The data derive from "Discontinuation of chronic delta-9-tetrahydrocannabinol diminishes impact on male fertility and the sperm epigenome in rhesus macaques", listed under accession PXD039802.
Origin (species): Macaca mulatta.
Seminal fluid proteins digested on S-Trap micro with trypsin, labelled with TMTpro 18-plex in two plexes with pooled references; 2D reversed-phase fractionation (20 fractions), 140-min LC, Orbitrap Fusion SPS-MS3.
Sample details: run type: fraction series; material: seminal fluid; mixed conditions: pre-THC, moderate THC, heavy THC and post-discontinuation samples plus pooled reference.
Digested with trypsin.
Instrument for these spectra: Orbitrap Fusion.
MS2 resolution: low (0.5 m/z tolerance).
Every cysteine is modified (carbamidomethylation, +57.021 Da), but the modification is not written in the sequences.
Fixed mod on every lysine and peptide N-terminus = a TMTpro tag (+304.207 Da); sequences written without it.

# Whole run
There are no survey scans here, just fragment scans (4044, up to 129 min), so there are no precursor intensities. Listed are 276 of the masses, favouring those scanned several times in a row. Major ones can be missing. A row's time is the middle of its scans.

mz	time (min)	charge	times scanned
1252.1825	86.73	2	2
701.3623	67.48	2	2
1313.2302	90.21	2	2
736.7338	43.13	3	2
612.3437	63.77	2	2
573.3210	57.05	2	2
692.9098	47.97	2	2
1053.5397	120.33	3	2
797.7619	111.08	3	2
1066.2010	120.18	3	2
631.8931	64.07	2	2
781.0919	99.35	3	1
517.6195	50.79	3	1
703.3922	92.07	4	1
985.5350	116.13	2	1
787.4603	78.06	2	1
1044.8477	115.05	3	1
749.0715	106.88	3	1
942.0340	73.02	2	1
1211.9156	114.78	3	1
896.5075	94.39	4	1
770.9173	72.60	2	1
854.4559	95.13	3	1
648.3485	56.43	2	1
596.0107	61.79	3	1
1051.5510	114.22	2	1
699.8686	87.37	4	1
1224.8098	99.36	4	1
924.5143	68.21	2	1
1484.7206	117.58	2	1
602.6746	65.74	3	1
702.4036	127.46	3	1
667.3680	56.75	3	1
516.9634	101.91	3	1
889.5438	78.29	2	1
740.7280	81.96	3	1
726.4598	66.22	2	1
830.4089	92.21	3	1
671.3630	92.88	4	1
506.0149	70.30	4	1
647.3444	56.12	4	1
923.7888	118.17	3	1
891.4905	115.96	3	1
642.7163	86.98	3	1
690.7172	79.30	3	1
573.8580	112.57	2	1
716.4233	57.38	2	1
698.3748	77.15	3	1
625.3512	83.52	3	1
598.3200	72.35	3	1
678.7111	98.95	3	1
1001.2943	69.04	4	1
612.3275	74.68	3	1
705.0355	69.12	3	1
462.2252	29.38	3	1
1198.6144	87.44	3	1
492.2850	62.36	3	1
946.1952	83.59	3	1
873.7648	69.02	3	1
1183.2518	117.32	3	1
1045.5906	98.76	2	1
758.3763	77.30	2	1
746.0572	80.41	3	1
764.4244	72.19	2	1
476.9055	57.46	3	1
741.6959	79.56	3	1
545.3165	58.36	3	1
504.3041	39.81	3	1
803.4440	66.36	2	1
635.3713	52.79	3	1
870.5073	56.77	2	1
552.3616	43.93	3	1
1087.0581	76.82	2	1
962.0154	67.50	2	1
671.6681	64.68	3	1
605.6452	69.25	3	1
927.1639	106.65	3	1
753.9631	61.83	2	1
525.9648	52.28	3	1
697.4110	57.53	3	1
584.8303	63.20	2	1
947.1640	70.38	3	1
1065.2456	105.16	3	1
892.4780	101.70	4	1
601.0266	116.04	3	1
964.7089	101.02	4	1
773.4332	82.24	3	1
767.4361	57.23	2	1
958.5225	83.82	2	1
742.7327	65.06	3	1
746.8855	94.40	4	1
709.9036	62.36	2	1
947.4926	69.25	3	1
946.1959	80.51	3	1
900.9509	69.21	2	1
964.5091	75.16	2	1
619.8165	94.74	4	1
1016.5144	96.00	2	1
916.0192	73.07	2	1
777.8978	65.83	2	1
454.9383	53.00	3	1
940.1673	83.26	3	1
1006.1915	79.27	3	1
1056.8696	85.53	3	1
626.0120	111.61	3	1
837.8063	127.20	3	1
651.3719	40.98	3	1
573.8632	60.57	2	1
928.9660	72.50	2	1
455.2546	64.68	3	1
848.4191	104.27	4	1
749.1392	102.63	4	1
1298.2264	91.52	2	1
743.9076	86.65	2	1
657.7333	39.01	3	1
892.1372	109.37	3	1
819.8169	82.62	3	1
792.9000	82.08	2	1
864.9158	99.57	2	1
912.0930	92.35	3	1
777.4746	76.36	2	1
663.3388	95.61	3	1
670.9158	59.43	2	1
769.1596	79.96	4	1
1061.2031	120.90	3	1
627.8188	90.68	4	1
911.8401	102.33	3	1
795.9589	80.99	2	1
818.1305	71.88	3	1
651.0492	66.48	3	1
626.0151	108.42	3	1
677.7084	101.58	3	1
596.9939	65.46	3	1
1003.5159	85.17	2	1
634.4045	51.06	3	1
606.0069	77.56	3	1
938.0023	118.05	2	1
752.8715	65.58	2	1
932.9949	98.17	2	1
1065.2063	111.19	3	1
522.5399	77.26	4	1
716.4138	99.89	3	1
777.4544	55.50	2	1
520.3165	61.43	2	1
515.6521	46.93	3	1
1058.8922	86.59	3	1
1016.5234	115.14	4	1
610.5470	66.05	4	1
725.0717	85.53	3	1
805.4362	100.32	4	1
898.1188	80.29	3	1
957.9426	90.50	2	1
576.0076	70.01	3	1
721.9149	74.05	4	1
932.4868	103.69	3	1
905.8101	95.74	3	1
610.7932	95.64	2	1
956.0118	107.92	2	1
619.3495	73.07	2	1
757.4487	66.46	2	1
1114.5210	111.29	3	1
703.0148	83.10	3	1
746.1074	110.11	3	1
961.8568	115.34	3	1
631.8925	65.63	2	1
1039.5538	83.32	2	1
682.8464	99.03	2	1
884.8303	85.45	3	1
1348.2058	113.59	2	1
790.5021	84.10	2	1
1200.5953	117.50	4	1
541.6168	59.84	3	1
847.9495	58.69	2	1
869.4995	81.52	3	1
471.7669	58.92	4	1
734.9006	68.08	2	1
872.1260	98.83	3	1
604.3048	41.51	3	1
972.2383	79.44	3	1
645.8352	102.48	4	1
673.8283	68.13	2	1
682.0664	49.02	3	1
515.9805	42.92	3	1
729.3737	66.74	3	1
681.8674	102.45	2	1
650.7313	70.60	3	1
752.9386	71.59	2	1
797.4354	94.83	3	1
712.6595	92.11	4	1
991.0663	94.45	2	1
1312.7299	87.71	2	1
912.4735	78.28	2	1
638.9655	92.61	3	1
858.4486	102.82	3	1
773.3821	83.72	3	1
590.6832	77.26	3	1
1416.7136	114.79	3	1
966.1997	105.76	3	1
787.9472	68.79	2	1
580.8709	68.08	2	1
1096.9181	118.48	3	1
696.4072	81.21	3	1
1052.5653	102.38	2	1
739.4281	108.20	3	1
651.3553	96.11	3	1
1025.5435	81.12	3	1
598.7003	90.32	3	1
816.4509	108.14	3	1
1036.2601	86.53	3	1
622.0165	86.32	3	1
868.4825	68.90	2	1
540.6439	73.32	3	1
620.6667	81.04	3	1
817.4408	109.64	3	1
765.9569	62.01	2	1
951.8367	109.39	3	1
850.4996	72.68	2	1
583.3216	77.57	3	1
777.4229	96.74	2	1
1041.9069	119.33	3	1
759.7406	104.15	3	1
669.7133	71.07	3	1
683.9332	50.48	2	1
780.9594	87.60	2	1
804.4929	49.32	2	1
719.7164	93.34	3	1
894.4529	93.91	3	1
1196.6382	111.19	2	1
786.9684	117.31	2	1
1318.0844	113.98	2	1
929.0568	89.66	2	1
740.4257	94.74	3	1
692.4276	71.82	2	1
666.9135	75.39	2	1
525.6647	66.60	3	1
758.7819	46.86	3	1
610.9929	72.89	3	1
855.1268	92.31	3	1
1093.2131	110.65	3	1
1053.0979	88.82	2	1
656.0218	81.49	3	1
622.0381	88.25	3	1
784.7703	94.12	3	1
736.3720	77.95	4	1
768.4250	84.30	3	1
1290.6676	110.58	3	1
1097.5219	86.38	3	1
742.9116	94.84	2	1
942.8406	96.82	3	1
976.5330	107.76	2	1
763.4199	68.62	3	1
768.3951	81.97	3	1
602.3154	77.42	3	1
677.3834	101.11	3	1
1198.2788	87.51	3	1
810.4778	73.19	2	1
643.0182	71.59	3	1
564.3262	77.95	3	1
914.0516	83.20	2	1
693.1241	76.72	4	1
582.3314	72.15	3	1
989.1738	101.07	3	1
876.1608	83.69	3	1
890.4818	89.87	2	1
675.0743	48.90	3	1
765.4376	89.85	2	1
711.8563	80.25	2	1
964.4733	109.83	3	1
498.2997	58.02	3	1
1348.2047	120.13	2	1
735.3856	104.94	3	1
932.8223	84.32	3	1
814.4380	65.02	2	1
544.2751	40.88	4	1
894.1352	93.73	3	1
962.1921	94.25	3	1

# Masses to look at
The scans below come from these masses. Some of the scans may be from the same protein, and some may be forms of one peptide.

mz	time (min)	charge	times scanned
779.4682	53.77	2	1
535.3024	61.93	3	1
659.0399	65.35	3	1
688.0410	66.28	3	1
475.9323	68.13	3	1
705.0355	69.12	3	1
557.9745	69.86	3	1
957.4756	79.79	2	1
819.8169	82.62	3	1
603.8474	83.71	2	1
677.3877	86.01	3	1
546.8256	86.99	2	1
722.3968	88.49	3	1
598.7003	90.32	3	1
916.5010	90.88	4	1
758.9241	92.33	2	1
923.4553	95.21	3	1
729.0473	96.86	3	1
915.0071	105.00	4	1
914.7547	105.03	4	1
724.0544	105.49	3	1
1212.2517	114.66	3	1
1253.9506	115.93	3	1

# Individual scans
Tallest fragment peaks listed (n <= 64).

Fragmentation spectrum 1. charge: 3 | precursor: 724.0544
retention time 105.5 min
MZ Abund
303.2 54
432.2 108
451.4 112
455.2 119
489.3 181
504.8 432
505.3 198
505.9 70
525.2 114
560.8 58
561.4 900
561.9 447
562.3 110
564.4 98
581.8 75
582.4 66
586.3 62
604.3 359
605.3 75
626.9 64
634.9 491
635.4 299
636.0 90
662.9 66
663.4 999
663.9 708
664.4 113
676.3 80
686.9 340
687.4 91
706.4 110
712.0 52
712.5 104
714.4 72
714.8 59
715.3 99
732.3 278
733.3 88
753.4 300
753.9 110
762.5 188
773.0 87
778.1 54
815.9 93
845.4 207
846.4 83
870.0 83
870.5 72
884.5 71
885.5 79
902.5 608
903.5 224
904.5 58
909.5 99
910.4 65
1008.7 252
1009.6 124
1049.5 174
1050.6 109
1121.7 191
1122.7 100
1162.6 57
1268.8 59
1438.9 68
Peak annotations: 303.2 = y2+, 432.2 = y3+, 489.3 = y4+, 504.8 = b7++, 525.2 = y9++, 561.4 = b8++, 581.8 = y10++, 586.3 = y5-H2O+, 604.3 = y5+, 605.3 = y5+ isotope, 634.9 = b9++, 663.4 = b10++, 714.4 = y6-H2O+, 715.3 = y6-NH3+, 732.3 = y6+, 733.3 = y6+ isotope, 762.5 = b5+, 845.4 = y7+, 846.4 = y7+ isotope, 870.0 = b14++, 885.5 = y8-NH3+, 902.5 = y8+, 903.5 = y8+ isotope, 909.5 = b6+, 910.4 = b6+ isotope, 1008.7 = b7+, 1009.6 = b7+ isotope, 1049.5 = y9+, 1050.6 = y9+ isotope, 1121.7 = b8+, 1122.7 = b8+ isotope, 1162.6 = y10+, 1268.8 = b9+, 1438.9 = b11+
Interpretation: VEGTAFVIFGIQDGEQR
Estimated confidence: confident
Protein: Complement C3 (C3, H9EXI6)

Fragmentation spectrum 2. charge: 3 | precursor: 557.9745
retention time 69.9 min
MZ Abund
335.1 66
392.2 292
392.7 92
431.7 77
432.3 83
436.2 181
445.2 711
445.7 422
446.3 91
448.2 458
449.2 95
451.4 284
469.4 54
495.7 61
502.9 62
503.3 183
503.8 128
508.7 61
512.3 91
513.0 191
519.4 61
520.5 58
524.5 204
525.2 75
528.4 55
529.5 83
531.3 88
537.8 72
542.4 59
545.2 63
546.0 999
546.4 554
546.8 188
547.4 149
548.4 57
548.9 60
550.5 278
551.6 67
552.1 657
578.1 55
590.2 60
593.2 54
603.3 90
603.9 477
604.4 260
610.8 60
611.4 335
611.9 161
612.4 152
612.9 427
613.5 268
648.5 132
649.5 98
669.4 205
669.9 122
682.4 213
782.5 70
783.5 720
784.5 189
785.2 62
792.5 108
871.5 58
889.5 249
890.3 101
Peak annotations: 335.1 = y2+, 445.2 = y8++, 448.2 = y3+, 449.2 = y3+ isotope, 469.4 = b6++, 495.7 = y9++, 513.0 = b7++, 519.4 = b2+, 552.1 = precursor-H2O+++, 603.9 = b9-H2O++, 612.9 = b9++, 648.5 = y5+, 669.4 = b10++, 682.4 = b3+, 783.5 = b4+, 784.5 = b4+ isotope, 792.5 = y7+, 871.5 = y8-H2O+, 889.5 = y8+, 890.3 = y8+ isotope
Interpretation: TIYTPGSTVLCR
Estimated confidence: confident
Protein: Complement C3 (C3, H9EXI6)

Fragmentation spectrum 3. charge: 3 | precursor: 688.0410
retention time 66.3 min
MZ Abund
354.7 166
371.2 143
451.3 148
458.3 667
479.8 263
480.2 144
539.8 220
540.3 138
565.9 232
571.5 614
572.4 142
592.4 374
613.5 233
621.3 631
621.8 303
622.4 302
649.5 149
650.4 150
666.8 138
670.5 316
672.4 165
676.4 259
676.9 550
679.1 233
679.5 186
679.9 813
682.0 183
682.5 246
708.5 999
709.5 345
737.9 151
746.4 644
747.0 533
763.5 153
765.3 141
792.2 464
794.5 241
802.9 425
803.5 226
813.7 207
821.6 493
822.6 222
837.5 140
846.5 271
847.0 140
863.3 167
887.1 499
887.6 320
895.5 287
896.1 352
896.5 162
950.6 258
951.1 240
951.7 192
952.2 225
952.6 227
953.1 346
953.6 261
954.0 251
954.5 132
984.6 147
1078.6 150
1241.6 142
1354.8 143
Peak annotations: 354.7 = y6++, 371.2 = y3+, 458.3 = y4+, 539.8 = b8++, 571.5 = y5+, 572.4 = y5+ isotope, 592.4 = b3+, 621.3 = b9++, 649.5 = b4+, 650.4 = y11++, 708.5 = y6+, 709.5 = y6+ isotope, 746.4 = b11++, 763.5 = b5+, 802.9 = b12++, 821.6 = y7+, 822.6 = y7+ isotope, 837.5 = b13-H2O++, 846.5 = b13++, 887.1 = b14-H2O++, 896.1 = b14++, 984.6 = y8+, 1078.6 = b8+, 1241.6 = b9+, 1354.8 = b10+
Interpretation: STVGNSNNYLHLSVPR
Estimated confidence: confident
Protein: Complement C3 (C3, H9EXI6)

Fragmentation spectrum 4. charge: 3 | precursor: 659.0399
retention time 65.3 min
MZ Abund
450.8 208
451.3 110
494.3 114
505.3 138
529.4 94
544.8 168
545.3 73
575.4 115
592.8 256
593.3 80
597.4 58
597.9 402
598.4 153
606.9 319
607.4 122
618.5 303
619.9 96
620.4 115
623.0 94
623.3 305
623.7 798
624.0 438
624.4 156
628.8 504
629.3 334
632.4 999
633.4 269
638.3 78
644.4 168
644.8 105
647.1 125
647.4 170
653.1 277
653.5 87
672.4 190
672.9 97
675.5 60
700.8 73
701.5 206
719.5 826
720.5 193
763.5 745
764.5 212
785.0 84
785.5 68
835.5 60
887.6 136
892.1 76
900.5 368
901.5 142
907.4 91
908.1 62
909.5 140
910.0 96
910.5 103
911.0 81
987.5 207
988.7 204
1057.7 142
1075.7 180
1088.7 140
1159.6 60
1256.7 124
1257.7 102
Peak annotations: 450.8 = y8++, 494.3 = y9++, 505.3 = b2+, 529.4 = b8-H2O++, 544.8 = y10++, 575.4 = y5+, 597.9 = b9-H2O++, 606.9 = b9++, 618.5 = b3+, 628.8 = y12++, 632.4 = y6+, 633.4 = y6+ isotope, 653.1 = precursor-H2O+++, 672.4 = b10++, 700.8 = b11++, 719.5 = b4+, 720.5 = b4+ isotope, 763.5 = y7+, 764.5 = y7+ isotope, 835.5 = b14-H2O++, 887.6 = b6+, 892.1 = b15-H2O++, 900.5 = y8+, 901.5 = y8+ isotope, 987.5 = y9+, 1075.7 = b8+, 1088.7 = y10+, 1159.6 = y11+, 1256.7 = y12+, 1257.7 = y12+ isotope
Interpretation: TVLTPATSHMGSVTIR
Estimated confidence: confident
Protein: Complement C3 (C3, H9EXI6)

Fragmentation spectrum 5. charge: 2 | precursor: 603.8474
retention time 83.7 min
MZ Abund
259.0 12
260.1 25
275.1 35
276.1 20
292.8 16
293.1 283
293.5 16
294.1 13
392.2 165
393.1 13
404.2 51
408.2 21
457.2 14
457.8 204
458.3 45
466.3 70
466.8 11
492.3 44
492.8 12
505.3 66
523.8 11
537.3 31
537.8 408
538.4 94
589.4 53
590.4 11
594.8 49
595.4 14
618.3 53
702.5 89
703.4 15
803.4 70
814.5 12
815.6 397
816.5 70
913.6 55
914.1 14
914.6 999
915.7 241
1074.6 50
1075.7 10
Peak annotations: 275.1 = y2-H2O+, 293.1 = y2+, 392.2 = y3+, 393.1 = y3+ isotope, 404.2 = b1+, 505.3 = y4+, 589.4 = b3+, 590.4 = b3+ isotope, 594.8 = precursor-H2O++, 618.3 = y5+, 702.5 = b4+, 703.4 = b4+ isotope, 803.4 = y7+, 815.6 = b5+, 816.5 = b5+ isotope, 914.6 = b6+, 915.7 = b6+ isotope, 1074.6 = b7+, 1075.7 = b7+ isotope
Interpretation: VGQLLVCN
Estimated confidence: confident
Protein: Protein-glutamine gamma-glutamyltransferase 4 (TGM4, A0A5F8AHV0)

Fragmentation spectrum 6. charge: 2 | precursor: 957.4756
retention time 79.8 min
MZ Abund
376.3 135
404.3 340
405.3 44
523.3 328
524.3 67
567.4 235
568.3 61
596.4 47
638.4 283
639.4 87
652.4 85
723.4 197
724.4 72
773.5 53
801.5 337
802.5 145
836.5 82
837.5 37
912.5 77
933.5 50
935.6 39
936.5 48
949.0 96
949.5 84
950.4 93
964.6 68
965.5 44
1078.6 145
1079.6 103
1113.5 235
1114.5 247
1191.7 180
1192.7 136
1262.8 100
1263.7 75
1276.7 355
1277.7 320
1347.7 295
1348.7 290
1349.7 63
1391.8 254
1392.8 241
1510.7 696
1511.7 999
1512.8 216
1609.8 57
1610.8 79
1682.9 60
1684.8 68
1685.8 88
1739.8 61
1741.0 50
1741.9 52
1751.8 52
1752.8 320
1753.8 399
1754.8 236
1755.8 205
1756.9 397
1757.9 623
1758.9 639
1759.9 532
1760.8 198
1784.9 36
Peak annotations: 376.3 = a1+, 404.3 = b1+, 405.3 = b1+ isotope, 523.3 = y4+, 524.3 = y4+ isotope, 567.4 = b2+, 568.3 = b2+ isotope, 638.4 = b3+, 639.4 = b3+ isotope, 652.4 = y5+, 723.4 = y6+, 724.4 = y6+ isotope, 773.5 = a4+, 801.5 = b4+, 802.5 = b4+ isotope, 836.5 = y7+, 837.5 = y7+ isotope, 933.5 = y8-NH3+, 936.5 = a5+, 950.4 = y8+, 964.6 = b5+, 965.5 = b5+ isotope, 1078.6 = b6+, 1079.6 = b6+ isotope, 1113.5 = y9+, 1191.7 = b7+, 1192.7 = b7+ isotope, 1262.8 = b8+, 1263.7 = b8+ isotope, 1276.7 = y10+, 1277.7 = y10+ isotope, 1347.7 = y11+, 1348.7 = y11+ isotope, 1391.8 = b9+, 1392.8 = b9+ isotope, 1510.7 = y12+, 1610.8 = a11+, 1739.8 = b12+, 1741.0 = b12+ isotope
Interpretation: VYAYYNLAESCTR
Estimated confidence: confident
Protein: Complement C3 (C3, H9EXI6)

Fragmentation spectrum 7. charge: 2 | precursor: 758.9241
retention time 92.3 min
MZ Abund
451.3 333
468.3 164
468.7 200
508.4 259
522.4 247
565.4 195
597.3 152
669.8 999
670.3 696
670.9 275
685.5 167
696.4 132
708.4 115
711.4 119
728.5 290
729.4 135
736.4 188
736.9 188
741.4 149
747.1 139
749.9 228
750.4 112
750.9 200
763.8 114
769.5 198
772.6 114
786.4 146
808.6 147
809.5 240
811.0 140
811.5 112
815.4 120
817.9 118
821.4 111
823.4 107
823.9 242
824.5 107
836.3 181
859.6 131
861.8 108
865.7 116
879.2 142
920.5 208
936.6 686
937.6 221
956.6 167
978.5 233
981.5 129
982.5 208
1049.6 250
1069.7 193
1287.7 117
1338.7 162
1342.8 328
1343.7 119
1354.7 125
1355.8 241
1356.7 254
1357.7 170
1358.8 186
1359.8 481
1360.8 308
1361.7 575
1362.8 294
Peak annotations: 468.3 = b1+, 597.3 = b2+, 696.4 = b3+, 708.4 = y6+, 749.9 = precursor-H2O++, 809.5 = b4+, 821.4 = y7+, 920.5 = y8+, 956.6 = b5+, 1049.6 = y9+, 1069.7 = b6+, 1342.8 = b9+, 1343.7 = b9+ isotope
Interpretation: YEVLFLGTDR
Estimated confidence: fairly confident
Protein: Semaphorin 3F (SEMA3F, F7HC49)

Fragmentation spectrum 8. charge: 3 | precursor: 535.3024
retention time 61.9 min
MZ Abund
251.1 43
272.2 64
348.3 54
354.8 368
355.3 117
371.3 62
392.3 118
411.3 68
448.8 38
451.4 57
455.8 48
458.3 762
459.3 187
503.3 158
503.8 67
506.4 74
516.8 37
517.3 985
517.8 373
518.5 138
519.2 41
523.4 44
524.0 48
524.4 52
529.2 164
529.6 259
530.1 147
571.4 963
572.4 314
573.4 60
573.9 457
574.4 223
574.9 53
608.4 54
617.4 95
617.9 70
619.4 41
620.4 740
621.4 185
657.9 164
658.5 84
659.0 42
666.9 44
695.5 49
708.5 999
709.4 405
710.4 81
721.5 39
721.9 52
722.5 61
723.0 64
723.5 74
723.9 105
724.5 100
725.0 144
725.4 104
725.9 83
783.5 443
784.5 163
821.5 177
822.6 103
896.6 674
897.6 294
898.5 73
Relative to scan 3, this peptide measures about 458.22 Da lighter. The peaks in common include that scan's y3+, y4+, y5+, y6+, y6++ and y7+. Moved by the same mass, divided by the ion's charge: that scan's b8+ to 620.4 (b3+ here), b9+ to 783.5 (b4+ here), b10+ to 896.6 (b5+ here), b11++ to 517.3 (b6++ here), b12++ to 573.9 (b7++ here).
Peak annotations: 272.2 = y2+, 354.8 = y6++, 371.3 = y3+, 392.3 = b1+, 411.3 = y7++, 448.8 = b5++, 458.3 = y4+, 459.3 = y4+ isotope, 506.4 = b2+, 517.3 = b6++, 529.6 = precursor-H2O+++, 571.4 = y5+, 572.4 = y5+ isotope, 573.9 = b7++, 617.4 = b8++, 620.4 = b3+, 621.4 = b3+ isotope, 657.9 = b9-H2O++, 666.9 = b9++, 708.5 = y6+, 709.4 = y6+ isotope, 783.5 = b4+, 784.5 = b4+ isotope, 821.5 = y7+, 822.6 = y7+ isotope, 896.6 = b5+, 897.6 = b5+ isotope
Interpretation: SNNYLHLSVPR
Estimated confidence: confident
Protein: Complement C3 (C3, H9EXI6)

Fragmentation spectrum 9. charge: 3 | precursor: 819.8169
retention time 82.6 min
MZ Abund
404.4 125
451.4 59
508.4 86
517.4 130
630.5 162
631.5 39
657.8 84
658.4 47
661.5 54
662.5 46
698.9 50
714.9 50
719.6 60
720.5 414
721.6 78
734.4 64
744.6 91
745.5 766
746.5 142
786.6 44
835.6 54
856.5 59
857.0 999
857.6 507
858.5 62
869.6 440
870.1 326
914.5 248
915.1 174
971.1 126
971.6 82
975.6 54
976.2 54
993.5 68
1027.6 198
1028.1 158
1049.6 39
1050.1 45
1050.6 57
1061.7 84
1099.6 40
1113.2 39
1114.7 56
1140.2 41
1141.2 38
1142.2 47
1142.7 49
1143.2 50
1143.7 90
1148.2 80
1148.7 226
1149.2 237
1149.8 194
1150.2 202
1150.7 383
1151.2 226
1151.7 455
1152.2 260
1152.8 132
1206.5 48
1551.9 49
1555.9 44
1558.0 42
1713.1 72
Peak annotations: 404.4 = b1+, 451.4 = y1+, 508.4 = y2+, 517.4 = b2+, 630.5 = b3+, 631.5 = b3+ isotope, 657.8 = y9++, 698.9 = b10++, 714.9 = y10++, 720.5 = y4+, 721.6 = y4+ isotope, 745.5 = b4+, 746.5 = b4+ isotope, 835.6 = y5+, 857.0 = y13++, 869.6 = b13++, 914.5 = y14++, 971.1 = y15++, 975.6 = b15++, 1027.6 = y16++, 1061.7 = y7+, 1143.7 = b8+, 1713.1 = y13+
Interpretation: VLLDGVQNPRPEDLVGK
Estimated confidence: confident
Protein: Complement C3 (C3, H9EXI6)

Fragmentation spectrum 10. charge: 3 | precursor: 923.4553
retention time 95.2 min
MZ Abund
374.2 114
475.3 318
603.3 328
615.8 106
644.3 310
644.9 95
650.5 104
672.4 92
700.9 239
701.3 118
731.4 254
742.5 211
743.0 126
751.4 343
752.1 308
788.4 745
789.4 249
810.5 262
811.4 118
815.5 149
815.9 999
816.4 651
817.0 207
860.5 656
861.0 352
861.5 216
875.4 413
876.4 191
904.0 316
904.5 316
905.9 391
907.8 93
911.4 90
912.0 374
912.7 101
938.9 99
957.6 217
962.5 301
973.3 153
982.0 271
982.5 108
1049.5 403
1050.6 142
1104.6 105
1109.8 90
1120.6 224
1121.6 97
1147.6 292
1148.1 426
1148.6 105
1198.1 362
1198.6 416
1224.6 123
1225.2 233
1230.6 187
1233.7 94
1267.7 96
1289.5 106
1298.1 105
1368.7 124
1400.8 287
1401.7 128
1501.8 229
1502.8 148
Peak annotations: 374.2 = y3+, 475.3 = y4+, 603.3 = y5+, 731.4 = y6+, 742.5 = b12-H2O++, 751.4 = b12++, 788.4 = y7+, 789.4 = y7+ isotope, 810.5 = b5+, 811.4 = b5+ isotope, 815.9 = b13-H2O++, 860.5 = b14++, 875.4 = y8+, 876.4 = y8+ isotope, 904.0 = b15++, 957.6 = b6+, 962.5 = y9+, 982.0 = b17-H2O++, 1049.5 = y10+, 1050.6 = y10+ isotope, 1120.6 = y11+, 1121.6 = y11+ isotope, 1147.6 = b20++, 1198.1 = b21++, 1224.6 = b22-H2O++, 1230.6 = b9+, 1233.7 = b22++, 1267.7 = y12+, 1298.1 = b23++, 1368.7 = y13+, 1400.8 = b11+, 1401.7 = b11+ isotope, 1501.8 = b12+, 1502.8 = b12+ isotope
Interpretation: DYAGVFSDAGLTFASSSGQQTAQR
Estimated confidence: confident
Protein: Complement C3 (C3, H9EXI6)

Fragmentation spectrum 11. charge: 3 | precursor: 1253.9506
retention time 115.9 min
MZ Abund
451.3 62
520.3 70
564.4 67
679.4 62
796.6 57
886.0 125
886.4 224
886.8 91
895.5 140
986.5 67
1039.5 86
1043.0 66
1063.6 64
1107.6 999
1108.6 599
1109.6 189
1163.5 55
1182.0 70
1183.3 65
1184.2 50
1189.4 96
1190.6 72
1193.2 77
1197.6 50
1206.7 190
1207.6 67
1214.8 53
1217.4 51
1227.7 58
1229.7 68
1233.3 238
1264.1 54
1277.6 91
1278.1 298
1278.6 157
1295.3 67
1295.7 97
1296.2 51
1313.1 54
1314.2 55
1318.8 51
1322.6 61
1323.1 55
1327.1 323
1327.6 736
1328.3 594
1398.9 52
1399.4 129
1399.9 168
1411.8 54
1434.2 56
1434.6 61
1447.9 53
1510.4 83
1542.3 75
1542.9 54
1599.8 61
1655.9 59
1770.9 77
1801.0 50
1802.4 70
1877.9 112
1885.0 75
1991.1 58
Peak annotations: 451.3 = y1+, 520.3 = b6++, 564.4 = y2+, 679.4 = y3+, 796.6 = b4+, 886.0 = b13++, 895.5 = y5+, 1039.5 = b6+, 1107.6 = y7+, 1108.6 = y7+ isotope, 1206.7 = y8+, 1207.6 = y8+ isotope, 1277.6 = b20++, 1327.1 = b21++, 1411.8 = b10-H2O+, 1542.9 = b11+, 1655.9 = b12+, 1770.9 = b13+
Interpretation: YRGDQDATMSILDISMM(ox)TGFVPDTDDLK
Estimated confidence: tentative
Runners-up: YRGDQDATMSILDISM(ox)MTGFVPDTDDLK (tentative)
These differ only in where the modification sits.
Protein: Complement C3 (C3, H9EXI6)

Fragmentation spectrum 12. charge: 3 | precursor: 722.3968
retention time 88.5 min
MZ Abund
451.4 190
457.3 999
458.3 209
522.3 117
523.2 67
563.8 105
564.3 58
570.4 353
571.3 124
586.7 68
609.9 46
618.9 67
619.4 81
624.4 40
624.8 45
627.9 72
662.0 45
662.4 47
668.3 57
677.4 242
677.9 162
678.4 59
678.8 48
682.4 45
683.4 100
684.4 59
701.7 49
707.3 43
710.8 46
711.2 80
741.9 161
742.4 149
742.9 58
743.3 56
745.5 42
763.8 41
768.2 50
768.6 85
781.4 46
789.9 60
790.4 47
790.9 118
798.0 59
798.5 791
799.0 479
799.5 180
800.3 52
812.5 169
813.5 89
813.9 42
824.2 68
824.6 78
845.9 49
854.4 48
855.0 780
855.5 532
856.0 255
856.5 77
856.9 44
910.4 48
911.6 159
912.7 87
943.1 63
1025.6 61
Peak annotations: 457.3 = y4+, 458.3 = y4+ isotope, 563.8 = b7++, 564.3 = b2+, 570.4 = y5+, 571.3 = y5+ isotope, 677.4 = b9++, 683.4 = y6+, 741.9 = b10++, 781.4 = b4-NH3+, 798.5 = b4+ or b11++, 812.5 = y7+, 813.5 = y7+ isotope, 855.0 = b12++, 911.6 = y8+ or b5+, 1025.6 = b6+
Interpretation: MQYALNTQVEILPQGR
Estimated confidence: confident
Protein: Macrophage-capping protein (CAPG, A0A5F7ZRF2)

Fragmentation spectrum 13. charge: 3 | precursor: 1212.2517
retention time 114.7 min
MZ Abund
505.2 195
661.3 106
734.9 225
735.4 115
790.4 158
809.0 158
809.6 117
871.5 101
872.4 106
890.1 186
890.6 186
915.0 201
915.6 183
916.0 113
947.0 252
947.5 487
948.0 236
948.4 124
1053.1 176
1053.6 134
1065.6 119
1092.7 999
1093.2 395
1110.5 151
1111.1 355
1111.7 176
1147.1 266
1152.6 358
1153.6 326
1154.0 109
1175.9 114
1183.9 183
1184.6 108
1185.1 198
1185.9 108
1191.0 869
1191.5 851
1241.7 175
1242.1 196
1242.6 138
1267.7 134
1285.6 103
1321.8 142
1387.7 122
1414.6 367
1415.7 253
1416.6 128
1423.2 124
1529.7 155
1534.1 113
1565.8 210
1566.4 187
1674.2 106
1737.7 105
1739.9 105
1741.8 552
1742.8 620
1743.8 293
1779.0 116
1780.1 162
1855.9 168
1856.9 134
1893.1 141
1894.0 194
Peak annotations: none
Interpretation: not identified

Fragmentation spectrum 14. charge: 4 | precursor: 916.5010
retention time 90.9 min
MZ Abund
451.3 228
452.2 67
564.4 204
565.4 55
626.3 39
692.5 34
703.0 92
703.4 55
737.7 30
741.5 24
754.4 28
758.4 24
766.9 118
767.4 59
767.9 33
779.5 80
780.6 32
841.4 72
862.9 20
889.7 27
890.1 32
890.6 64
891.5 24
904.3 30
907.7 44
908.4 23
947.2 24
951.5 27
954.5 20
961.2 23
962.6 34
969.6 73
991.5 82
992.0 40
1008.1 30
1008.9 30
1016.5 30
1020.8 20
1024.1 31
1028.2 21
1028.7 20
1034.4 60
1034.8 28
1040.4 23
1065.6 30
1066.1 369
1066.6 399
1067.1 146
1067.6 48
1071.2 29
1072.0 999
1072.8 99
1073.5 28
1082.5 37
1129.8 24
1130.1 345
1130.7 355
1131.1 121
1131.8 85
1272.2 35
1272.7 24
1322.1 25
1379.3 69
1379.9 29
Peak annotations: 451.3 = y1+, 452.2 = y1+ isotope, 564.4 = y2+, 565.4 = y2+ isotope, 692.5 = y3+, 703.0 = y10++, 766.9 = y11++, 779.5 = y4+, 780.6 = y4+ isotope, 907.7 = y5+, 1016.5 = b17++, 1020.8 = y6+, 1028.7 = y16++, 1066.1 = b18++, 1072.0 = y17++, 1130.1 = b19++
Interpretation: SLESLGISSLQTSEHGTVQPGETIQSQIK
Estimated confidence: fairly confident
Protein: Protein-glutamine gamma-glutamyltransferase 4 (TGM4, A0A5F8AHV0)

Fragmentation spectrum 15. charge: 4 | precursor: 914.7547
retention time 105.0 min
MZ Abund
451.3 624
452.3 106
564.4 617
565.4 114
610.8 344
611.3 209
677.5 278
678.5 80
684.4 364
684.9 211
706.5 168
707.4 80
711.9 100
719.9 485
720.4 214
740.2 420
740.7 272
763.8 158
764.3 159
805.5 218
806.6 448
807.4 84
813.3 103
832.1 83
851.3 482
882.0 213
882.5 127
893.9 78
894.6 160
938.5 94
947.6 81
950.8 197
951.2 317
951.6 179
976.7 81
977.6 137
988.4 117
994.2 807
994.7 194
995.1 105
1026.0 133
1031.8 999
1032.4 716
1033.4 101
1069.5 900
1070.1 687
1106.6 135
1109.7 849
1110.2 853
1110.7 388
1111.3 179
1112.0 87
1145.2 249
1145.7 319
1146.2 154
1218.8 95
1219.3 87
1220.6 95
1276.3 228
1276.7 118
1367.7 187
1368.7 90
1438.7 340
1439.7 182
Peak annotations: 451.3 = y1+, 452.3 = y1+ isotope, 564.4 = y2+, 565.4 = y2+ isotope, 677.5 = y3+, 678.5 = y3+ isotope, 706.5 = b4+, 707.4 = b4+ isotope, 740.2 = y14+++, 763.8 = y15+++, 805.5 = b5+, 806.6 = y4+, 807.4 = y4+ isotope, 832.1 = y17+++, 851.3 = y18+++, 882.0 = b15++, 893.9 = y19+++, 938.5 = b16++, 947.6 = y11++, 951.2 = y21+++, 976.7 = y6+, 977.6 = b7+, 994.2 = b17-H2O++, 1106.6 = b8+, 1109.7 = y14++, 1145.2 = y15++, 1218.8 = y16++, 1220.6 = b10+, 1367.7 = b11+, 1368.7 = b11+ isotope, 1438.7 = b12+, 1439.7 = b12+ isotope
Interpretation: DATNVGDEGGFAPNILENKEGLELLK
Estimated confidence: confident
Protein: phosphopyruvate hydratase (ENO1, A0A5F8A477)

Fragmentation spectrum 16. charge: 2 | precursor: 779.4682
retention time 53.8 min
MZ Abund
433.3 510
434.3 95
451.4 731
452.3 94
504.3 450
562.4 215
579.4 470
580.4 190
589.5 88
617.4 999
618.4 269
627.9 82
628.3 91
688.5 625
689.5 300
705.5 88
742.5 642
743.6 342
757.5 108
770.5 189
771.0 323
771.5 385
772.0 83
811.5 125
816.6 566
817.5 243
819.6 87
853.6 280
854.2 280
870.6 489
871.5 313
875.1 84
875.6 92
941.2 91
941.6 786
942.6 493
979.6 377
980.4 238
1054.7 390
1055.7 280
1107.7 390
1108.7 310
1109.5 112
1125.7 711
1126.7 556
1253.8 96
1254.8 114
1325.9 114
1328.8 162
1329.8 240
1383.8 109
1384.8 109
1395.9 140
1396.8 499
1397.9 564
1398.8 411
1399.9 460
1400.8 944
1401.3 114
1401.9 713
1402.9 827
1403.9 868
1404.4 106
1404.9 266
Peak annotations: 433.3 = b1+, 434.3 = b1+ isotope, 451.4 = y1+, 452.3 = y1+ isotope, 504.3 = b2+, 562.4 = y2-NH3+, 579.4 = y2+, 580.4 = y2+ isotope, 589.5 = a3+, 617.4 = b3+, 618.4 = b3+ isotope, 688.5 = b4+, 689.5 = b4+ isotope, 742.5 = y3+, 743.6 = y3+ isotope, 770.5 = precursor-H2O++, 816.6 = b5+, 817.5 = b5+ isotope, 870.6 = y4+, 871.5 = y4+ isotope, 941.6 = y5+, 942.6 = y5+ isotope, 979.6 = b6+, 980.4 = b6+ isotope, 1054.7 = y6+, 1055.7 = y6+ isotope, 1107.7 = b7+, 1108.7 = b7+ isotope, 1125.7 = y7+, 1126.7 = y7+ isotope
Interpretation: QALAQYQK
Estimated confidence: confident
Protein: Complement C3 (C3, H9EXI6)

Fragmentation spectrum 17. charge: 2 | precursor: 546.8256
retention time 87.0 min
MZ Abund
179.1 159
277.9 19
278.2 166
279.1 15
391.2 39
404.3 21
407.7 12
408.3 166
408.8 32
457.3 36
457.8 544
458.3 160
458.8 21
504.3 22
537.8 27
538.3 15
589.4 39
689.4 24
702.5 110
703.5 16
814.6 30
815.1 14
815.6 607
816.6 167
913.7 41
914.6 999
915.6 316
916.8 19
Against scan 5, this peptide measures about 114.04 Da lighter. The peaks in common include that scan's b1+, b3+, b4+, b5+ and b6+. Shifted by that mass: that scan's y2+ to 179.1 (y1+ here), y3+ to 278.2 (y2+ here), y4+ to 391.2 (y3+ here), y5+ to 504.3 (y4+ here), y7+ to 689.4 (y6+ here).
Peak annotations: 179.1 = y1+, 278.2 = y2+, 391.2 = y3+, 404.3 = b1+, 504.3 = y4+, 537.8 = precursor-H2O++, 589.4 = b3+, 689.4 = y6+, 702.5 = b4+, 703.5 = b4+ isotope, 815.6 = b5+, 816.6 = b5+ isotope, 914.6 = b6+, 915.6 = b6+ isotope
Interpretation: VGQLLVC
Estimated confidence: confident
Protein: Protein-glutamine gamma-glutamyltransferase 4 (TGM4, A0A5F8AHV0)

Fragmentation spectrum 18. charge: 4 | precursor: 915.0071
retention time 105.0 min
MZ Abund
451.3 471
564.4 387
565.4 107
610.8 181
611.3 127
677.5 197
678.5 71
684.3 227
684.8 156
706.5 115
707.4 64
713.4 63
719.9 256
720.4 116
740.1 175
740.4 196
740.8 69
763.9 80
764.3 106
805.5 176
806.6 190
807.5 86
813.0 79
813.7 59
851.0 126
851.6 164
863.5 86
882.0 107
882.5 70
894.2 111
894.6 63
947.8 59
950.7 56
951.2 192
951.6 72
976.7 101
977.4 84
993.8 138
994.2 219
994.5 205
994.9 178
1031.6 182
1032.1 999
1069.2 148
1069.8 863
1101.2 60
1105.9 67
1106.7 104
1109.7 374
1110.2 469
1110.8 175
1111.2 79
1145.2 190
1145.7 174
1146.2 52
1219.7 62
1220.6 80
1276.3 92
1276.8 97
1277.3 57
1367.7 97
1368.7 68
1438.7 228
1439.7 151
Peak annotations: 451.3 = y1+, 564.4 = y2+, 565.4 = y2+ isotope, 677.5 = y3+, 678.5 = y3+ isotope, 706.5 = b4+, 707.4 = b4+ isotope, 740.4 = y14+++, 763.9 = y15+++, 805.5 = b5+, 806.6 = y4+, 807.5 = y4+ isotope, 813.0 = y16+++, 851.0 = y18+++, 882.0 = b15++, 894.2 = y19+++, 947.8 = y11++, 976.7 = y6+, 994.2 = b17-H2O++, 1105.9 = y7+, 1106.7 = b8+, 1109.7 = y14++, 1145.2 = y15++, 1220.6 = b10+, 1367.7 = b11+, 1368.7 = b11+ isotope, 1438.7 = b12+, 1439.7 = b12+ isotope
Interpretation: DATNVGDEGGFAPNILENKEGLELLK selected as M+1
Estimated confidence: tentative
Runners-up: DATNVGDEGGFAPN(deam)ILENKEGLELLK (doubtful); DATNVGDEGGFAPNILEN(deam)KEGLELLK (doubtful)
Protein: phosphopyruvate hydratase (ENO1, A0A5F8A477)

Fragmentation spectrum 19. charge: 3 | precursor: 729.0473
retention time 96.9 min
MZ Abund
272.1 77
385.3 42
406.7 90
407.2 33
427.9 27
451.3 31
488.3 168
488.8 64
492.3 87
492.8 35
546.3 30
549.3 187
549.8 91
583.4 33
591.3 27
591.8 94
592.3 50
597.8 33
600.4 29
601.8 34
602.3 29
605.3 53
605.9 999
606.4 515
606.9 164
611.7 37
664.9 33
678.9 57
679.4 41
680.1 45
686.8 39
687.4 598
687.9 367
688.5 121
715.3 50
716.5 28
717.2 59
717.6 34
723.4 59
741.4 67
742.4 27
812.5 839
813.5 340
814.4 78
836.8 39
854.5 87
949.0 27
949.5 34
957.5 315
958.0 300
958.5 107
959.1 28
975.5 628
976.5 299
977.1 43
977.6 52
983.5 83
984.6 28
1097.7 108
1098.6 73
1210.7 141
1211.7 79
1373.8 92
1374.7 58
Peak annotations: 272.1 = y2+, 385.3 = y3+, 406.7 = y7++, 488.3 = y8++, 492.3 = b5++, 549.3 = b6++, 583.4 = y5-NH3+, 600.4 = y5+, 601.8 = y10++, 605.9 = b7++, 687.4 = b8++, 715.3 = y6+, 716.5 = y6+ isotope, 741.4 = b3+, 742.4 = b3+ isotope, 812.5 = y7+, 813.5 = y7+ isotope, 854.5 = b4+, 957.5 = b13++, 975.5 = y8+, 976.5 = y8+ isotope, 983.5 = b5+, 984.6 = b5+ isotope, 1097.7 = b6+, 1098.6 = b6+ isotope, 1210.7 = b7+, 1211.7 = b7+ isotope, 1373.8 = b8+, 1374.7 = b8+ isotope
Interpretation: SWYLENIYPDSQIPR
Estimated confidence: confident
Protein: Polypeptide N-acetylgalactosaminyltransferase (GALNT1, A0A1D5QKP2)

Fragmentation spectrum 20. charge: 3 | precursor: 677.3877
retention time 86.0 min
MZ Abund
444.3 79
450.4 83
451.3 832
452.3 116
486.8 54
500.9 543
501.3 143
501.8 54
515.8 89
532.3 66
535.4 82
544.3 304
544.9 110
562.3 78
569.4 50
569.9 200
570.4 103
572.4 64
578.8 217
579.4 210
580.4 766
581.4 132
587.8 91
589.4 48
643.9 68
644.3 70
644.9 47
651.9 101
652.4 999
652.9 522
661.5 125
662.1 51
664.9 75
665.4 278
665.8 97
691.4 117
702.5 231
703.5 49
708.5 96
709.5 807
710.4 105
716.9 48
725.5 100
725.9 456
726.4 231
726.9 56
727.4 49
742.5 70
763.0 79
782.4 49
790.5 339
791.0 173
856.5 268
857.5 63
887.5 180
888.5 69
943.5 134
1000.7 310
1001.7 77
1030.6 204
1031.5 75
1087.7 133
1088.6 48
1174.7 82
Peak annotations: 444.3 = b6++, 451.3 = y1+, 452.3 = y1+ isotope, 500.9 = b7++, 515.8 = y6++, 532.3 = b2+, 535.4 = b8-H2O++, 544.3 = b8++, 562.3 = y2-H2O+, 580.4 = y2+, 581.4 = y2+ isotope, 587.8 = b9++, 589.4 = b3+, 652.4 = b10-H2O++, 661.5 = b10++, 664.9 = y9++, 691.4 = y3-H2O+, 702.5 = b4+, 703.5 = b4+ isotope, 709.5 = y3+, 710.4 = y3+ isotope, 716.9 = b11-H2O++, 725.9 = b11++, 742.5 = b5-NH3+, 790.5 = b12++, 856.5 = y4+, 857.5 = y4+ isotope, 887.5 = b6+, 888.5 = b6+ isotope, 943.5 = y5+, 1000.7 = b7+, 1001.7 = b7+ isotope, 1030.6 = y6+, 1031.5 = y6+ isotope, 1087.7 = b8+, 1088.6 = b8+ isotope, 1174.7 = b9+
Interpretation: NLGIGQISSFEEK
Estimated confidence: confident
Protein: Malate dehydrogenase (MDH2, G7MNY8)

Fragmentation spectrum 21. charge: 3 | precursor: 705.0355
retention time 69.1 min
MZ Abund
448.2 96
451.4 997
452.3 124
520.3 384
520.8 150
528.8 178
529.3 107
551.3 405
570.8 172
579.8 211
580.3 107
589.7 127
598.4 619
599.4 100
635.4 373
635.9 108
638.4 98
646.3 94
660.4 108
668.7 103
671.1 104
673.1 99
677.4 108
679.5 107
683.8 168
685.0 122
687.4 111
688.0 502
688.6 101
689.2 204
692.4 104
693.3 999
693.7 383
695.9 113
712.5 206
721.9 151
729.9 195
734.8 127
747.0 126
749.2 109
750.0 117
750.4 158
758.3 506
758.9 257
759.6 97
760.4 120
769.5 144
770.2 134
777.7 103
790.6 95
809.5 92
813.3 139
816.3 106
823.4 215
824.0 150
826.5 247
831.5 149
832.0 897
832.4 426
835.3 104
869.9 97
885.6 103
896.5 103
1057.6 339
Peak annotations: 451.4 = y1+, 452.3 = y1+ isotope, 528.8 = y6++, 598.4 = y2+, 599.4 = y2+ isotope, 635.4 = b9-H2O++, 638.4 = b3+, 712.5 = y3+, 758.3 = b11++, 809.5 = y4-NH3+, 826.5 = y4+, 832.0 = b12++, 885.6 = b5+, 1057.6 = b7+
Interpretation: GLYSCTATENNFK
Estimated confidence: confident
Protein: Semaphorin 3F (SEMA3F, F7HC49)

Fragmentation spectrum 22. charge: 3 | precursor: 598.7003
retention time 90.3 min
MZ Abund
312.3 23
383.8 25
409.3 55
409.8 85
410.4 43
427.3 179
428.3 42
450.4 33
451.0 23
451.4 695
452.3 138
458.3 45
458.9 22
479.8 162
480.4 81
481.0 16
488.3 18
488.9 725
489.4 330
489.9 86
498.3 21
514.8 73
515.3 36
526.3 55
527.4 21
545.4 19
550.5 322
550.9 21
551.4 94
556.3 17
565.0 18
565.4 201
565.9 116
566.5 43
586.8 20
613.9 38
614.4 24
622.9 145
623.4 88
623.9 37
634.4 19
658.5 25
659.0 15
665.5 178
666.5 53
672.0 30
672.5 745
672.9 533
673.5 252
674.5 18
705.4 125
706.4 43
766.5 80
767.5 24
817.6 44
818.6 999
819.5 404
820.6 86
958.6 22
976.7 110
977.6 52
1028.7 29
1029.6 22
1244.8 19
Peak annotations: 383.8 = y4++, 409.8 = b5++, 451.4 = y1+, 452.3 = y1+ isotope, 458.3 = b6++, 479.8 = y6-H2O++, 488.9 = y6++, 514.8 = b7++, 550.5 = y2+, 565.4 = b8++, 613.9 = b9-H2O++, 622.9 = b9++, 634.4 = b3+, 665.5 = y3+, 666.5 = y3+ isotope, 672.5 = b10++, 705.4 = b4+, 706.4 = b4+ isotope, 766.5 = y4+, 767.5 = y4+ isotope, 818.6 = b5+, 819.5 = b5+ isotope, 958.6 = y6-H2O+, 976.7 = y6+, 977.6 = y6+ isotope, 1028.7 = b7+, 1029.6 = b7+ isotope, 1244.8 = b9+
Interpretation: N(deam)TLAIPLTDVK
Estimated confidence: fairly confident
Protein: Protein-glutamine gamma-glutamyltransferase 4 (TGM4, A0A5F8AHV0)

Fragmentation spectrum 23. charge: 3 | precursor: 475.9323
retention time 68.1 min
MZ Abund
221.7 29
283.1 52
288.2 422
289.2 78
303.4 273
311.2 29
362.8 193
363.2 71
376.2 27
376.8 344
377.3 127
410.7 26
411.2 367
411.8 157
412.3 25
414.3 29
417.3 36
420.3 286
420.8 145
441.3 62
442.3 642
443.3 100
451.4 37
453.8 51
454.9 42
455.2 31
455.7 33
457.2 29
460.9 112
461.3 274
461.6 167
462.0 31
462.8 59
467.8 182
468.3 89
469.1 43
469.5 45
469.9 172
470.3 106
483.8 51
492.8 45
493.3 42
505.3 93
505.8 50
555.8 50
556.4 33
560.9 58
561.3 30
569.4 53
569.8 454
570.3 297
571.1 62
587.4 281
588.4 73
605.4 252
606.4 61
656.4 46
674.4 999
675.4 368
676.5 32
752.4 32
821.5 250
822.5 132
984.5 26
Peak annotations: 221.7 = b1++, 288.2 = y2+, 303.4 = b2++, 376.8 = b3++, 411.2 = y7++, 414.3 = a1+, 417.3 = y3+, 420.3 = b4++, 442.3 = b1+, 443.3 = b1+ isotope, 467.8 = b5-H2O++, 469.9 = precursor-H2O+++, 492.8 = y8++, 505.3 = b6++, 569.4 = y5-H2O+, 569.8 = b7++, 587.4 = y5+, 588.4 = y5+ isotope, 605.4 = b2+, 606.4 = b2+ isotope, 656.4 = y6-H2O+, 674.4 = y6+, 675.4 = y6+ isotope, 752.4 = b3+, 821.5 = y7+, 822.5 = y7+ isotope, 984.5 = y8+
Interpretation: HYFSLGEIR
Estimated confidence: confident
Protein: Polypeptide N-acetylgalactosaminyltransferase (GALNT1, A0A1D5QKP2)

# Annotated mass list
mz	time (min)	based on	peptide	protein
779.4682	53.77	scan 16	QALAQYQK	Complement C3 (H9EXI6)
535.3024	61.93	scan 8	SNNYLHLSVPR	Complement C3 (H9EXI6)
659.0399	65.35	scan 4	TVLTPATSHMGSVTIR	Complement C3 (H9EXI6)
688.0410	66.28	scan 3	STVGNSNNYLHLSVPR	Complement C3 (H9EXI6)
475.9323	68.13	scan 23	HYFSLGEIR	GALNT1
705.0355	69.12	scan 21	GLYSCTATENNFK	SEMA3F
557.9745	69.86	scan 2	TIYTPGSTVLCR	Complement C3 (H9EXI6)
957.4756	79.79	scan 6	VYAYYNLAESCTR	Complement C3 (H9EXI6)
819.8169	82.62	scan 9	VLLDGVQNPRPEDLVGK	Complement C3 (H9EXI6)
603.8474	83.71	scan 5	VGQLLVCN	TGM4
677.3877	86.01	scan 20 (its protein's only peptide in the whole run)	NLGIGQISSFEEK	MDH2 (rests on one peptide)
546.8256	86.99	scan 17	VGQLLVC	TGM4
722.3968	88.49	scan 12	MQYALNTQVEILPQGR	CAPG
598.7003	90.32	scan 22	N(deam)TLAIPLTDVK	TGM4
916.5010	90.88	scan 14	SLESLGISSLQTSEHGTVQPGETIQSQIK	TGM4
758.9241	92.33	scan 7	YEVLFLGTDR	SEMA3F
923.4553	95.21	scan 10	DYAGVFSDAGLTFASSSGQQTAQR	Complement C3 (H9EXI6)
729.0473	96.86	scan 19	SWYLENIYPDSQIPR	GALNT1
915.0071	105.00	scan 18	DATNVGDEGGFAPNILENKEGLELLK selected as M+1 (modification uncertain)	ENO1
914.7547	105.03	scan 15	DATNVGDEGGFAPNILENKEGLELLK	ENO1
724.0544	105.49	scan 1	VEGTAFVIFGIQDGEQR	Complement C3 (H9EXI6)
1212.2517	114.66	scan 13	unknown	-
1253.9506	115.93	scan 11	YRGDQDATMSILDISMM(ox)TGFVPDTDDLK (site uncertain)	Complement C3 (H9EXI6)

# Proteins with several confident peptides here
- Scans 1, 2, 3, 4, 6, 8, 9, 10, 11 and 16: 10 peptides of Complement C3 (C3, H9EXI6). These scans cover residues 74-89, 137-148, 265-281, 306-322, 447-462, 634-657, 1277-1284, 1392-1419 and 1479-1491 of its 1663 residues.
- Scans 5, 14, 17 and 22: 4 peptides of Protein-glutamine gamma-glutamyltransferase 4 (TGM4, A0A5F8AHV0). These scans cover residues 599-606, 611-621 and 623-651 of its 684 residues.
- Scans 7 and 21: 2 peptides of Semaphorin 3F (SEMA3F, F7HC49). These scans cover residues 478-487 and 674-686 of its 785 residues.
- Scans 19 and 23: 2 peptides of Polypeptide N-acetylgalactosaminyltransferase (GALNT1, A0A1D5QKP2). These scans cover residues 424-447 of its 571 residues.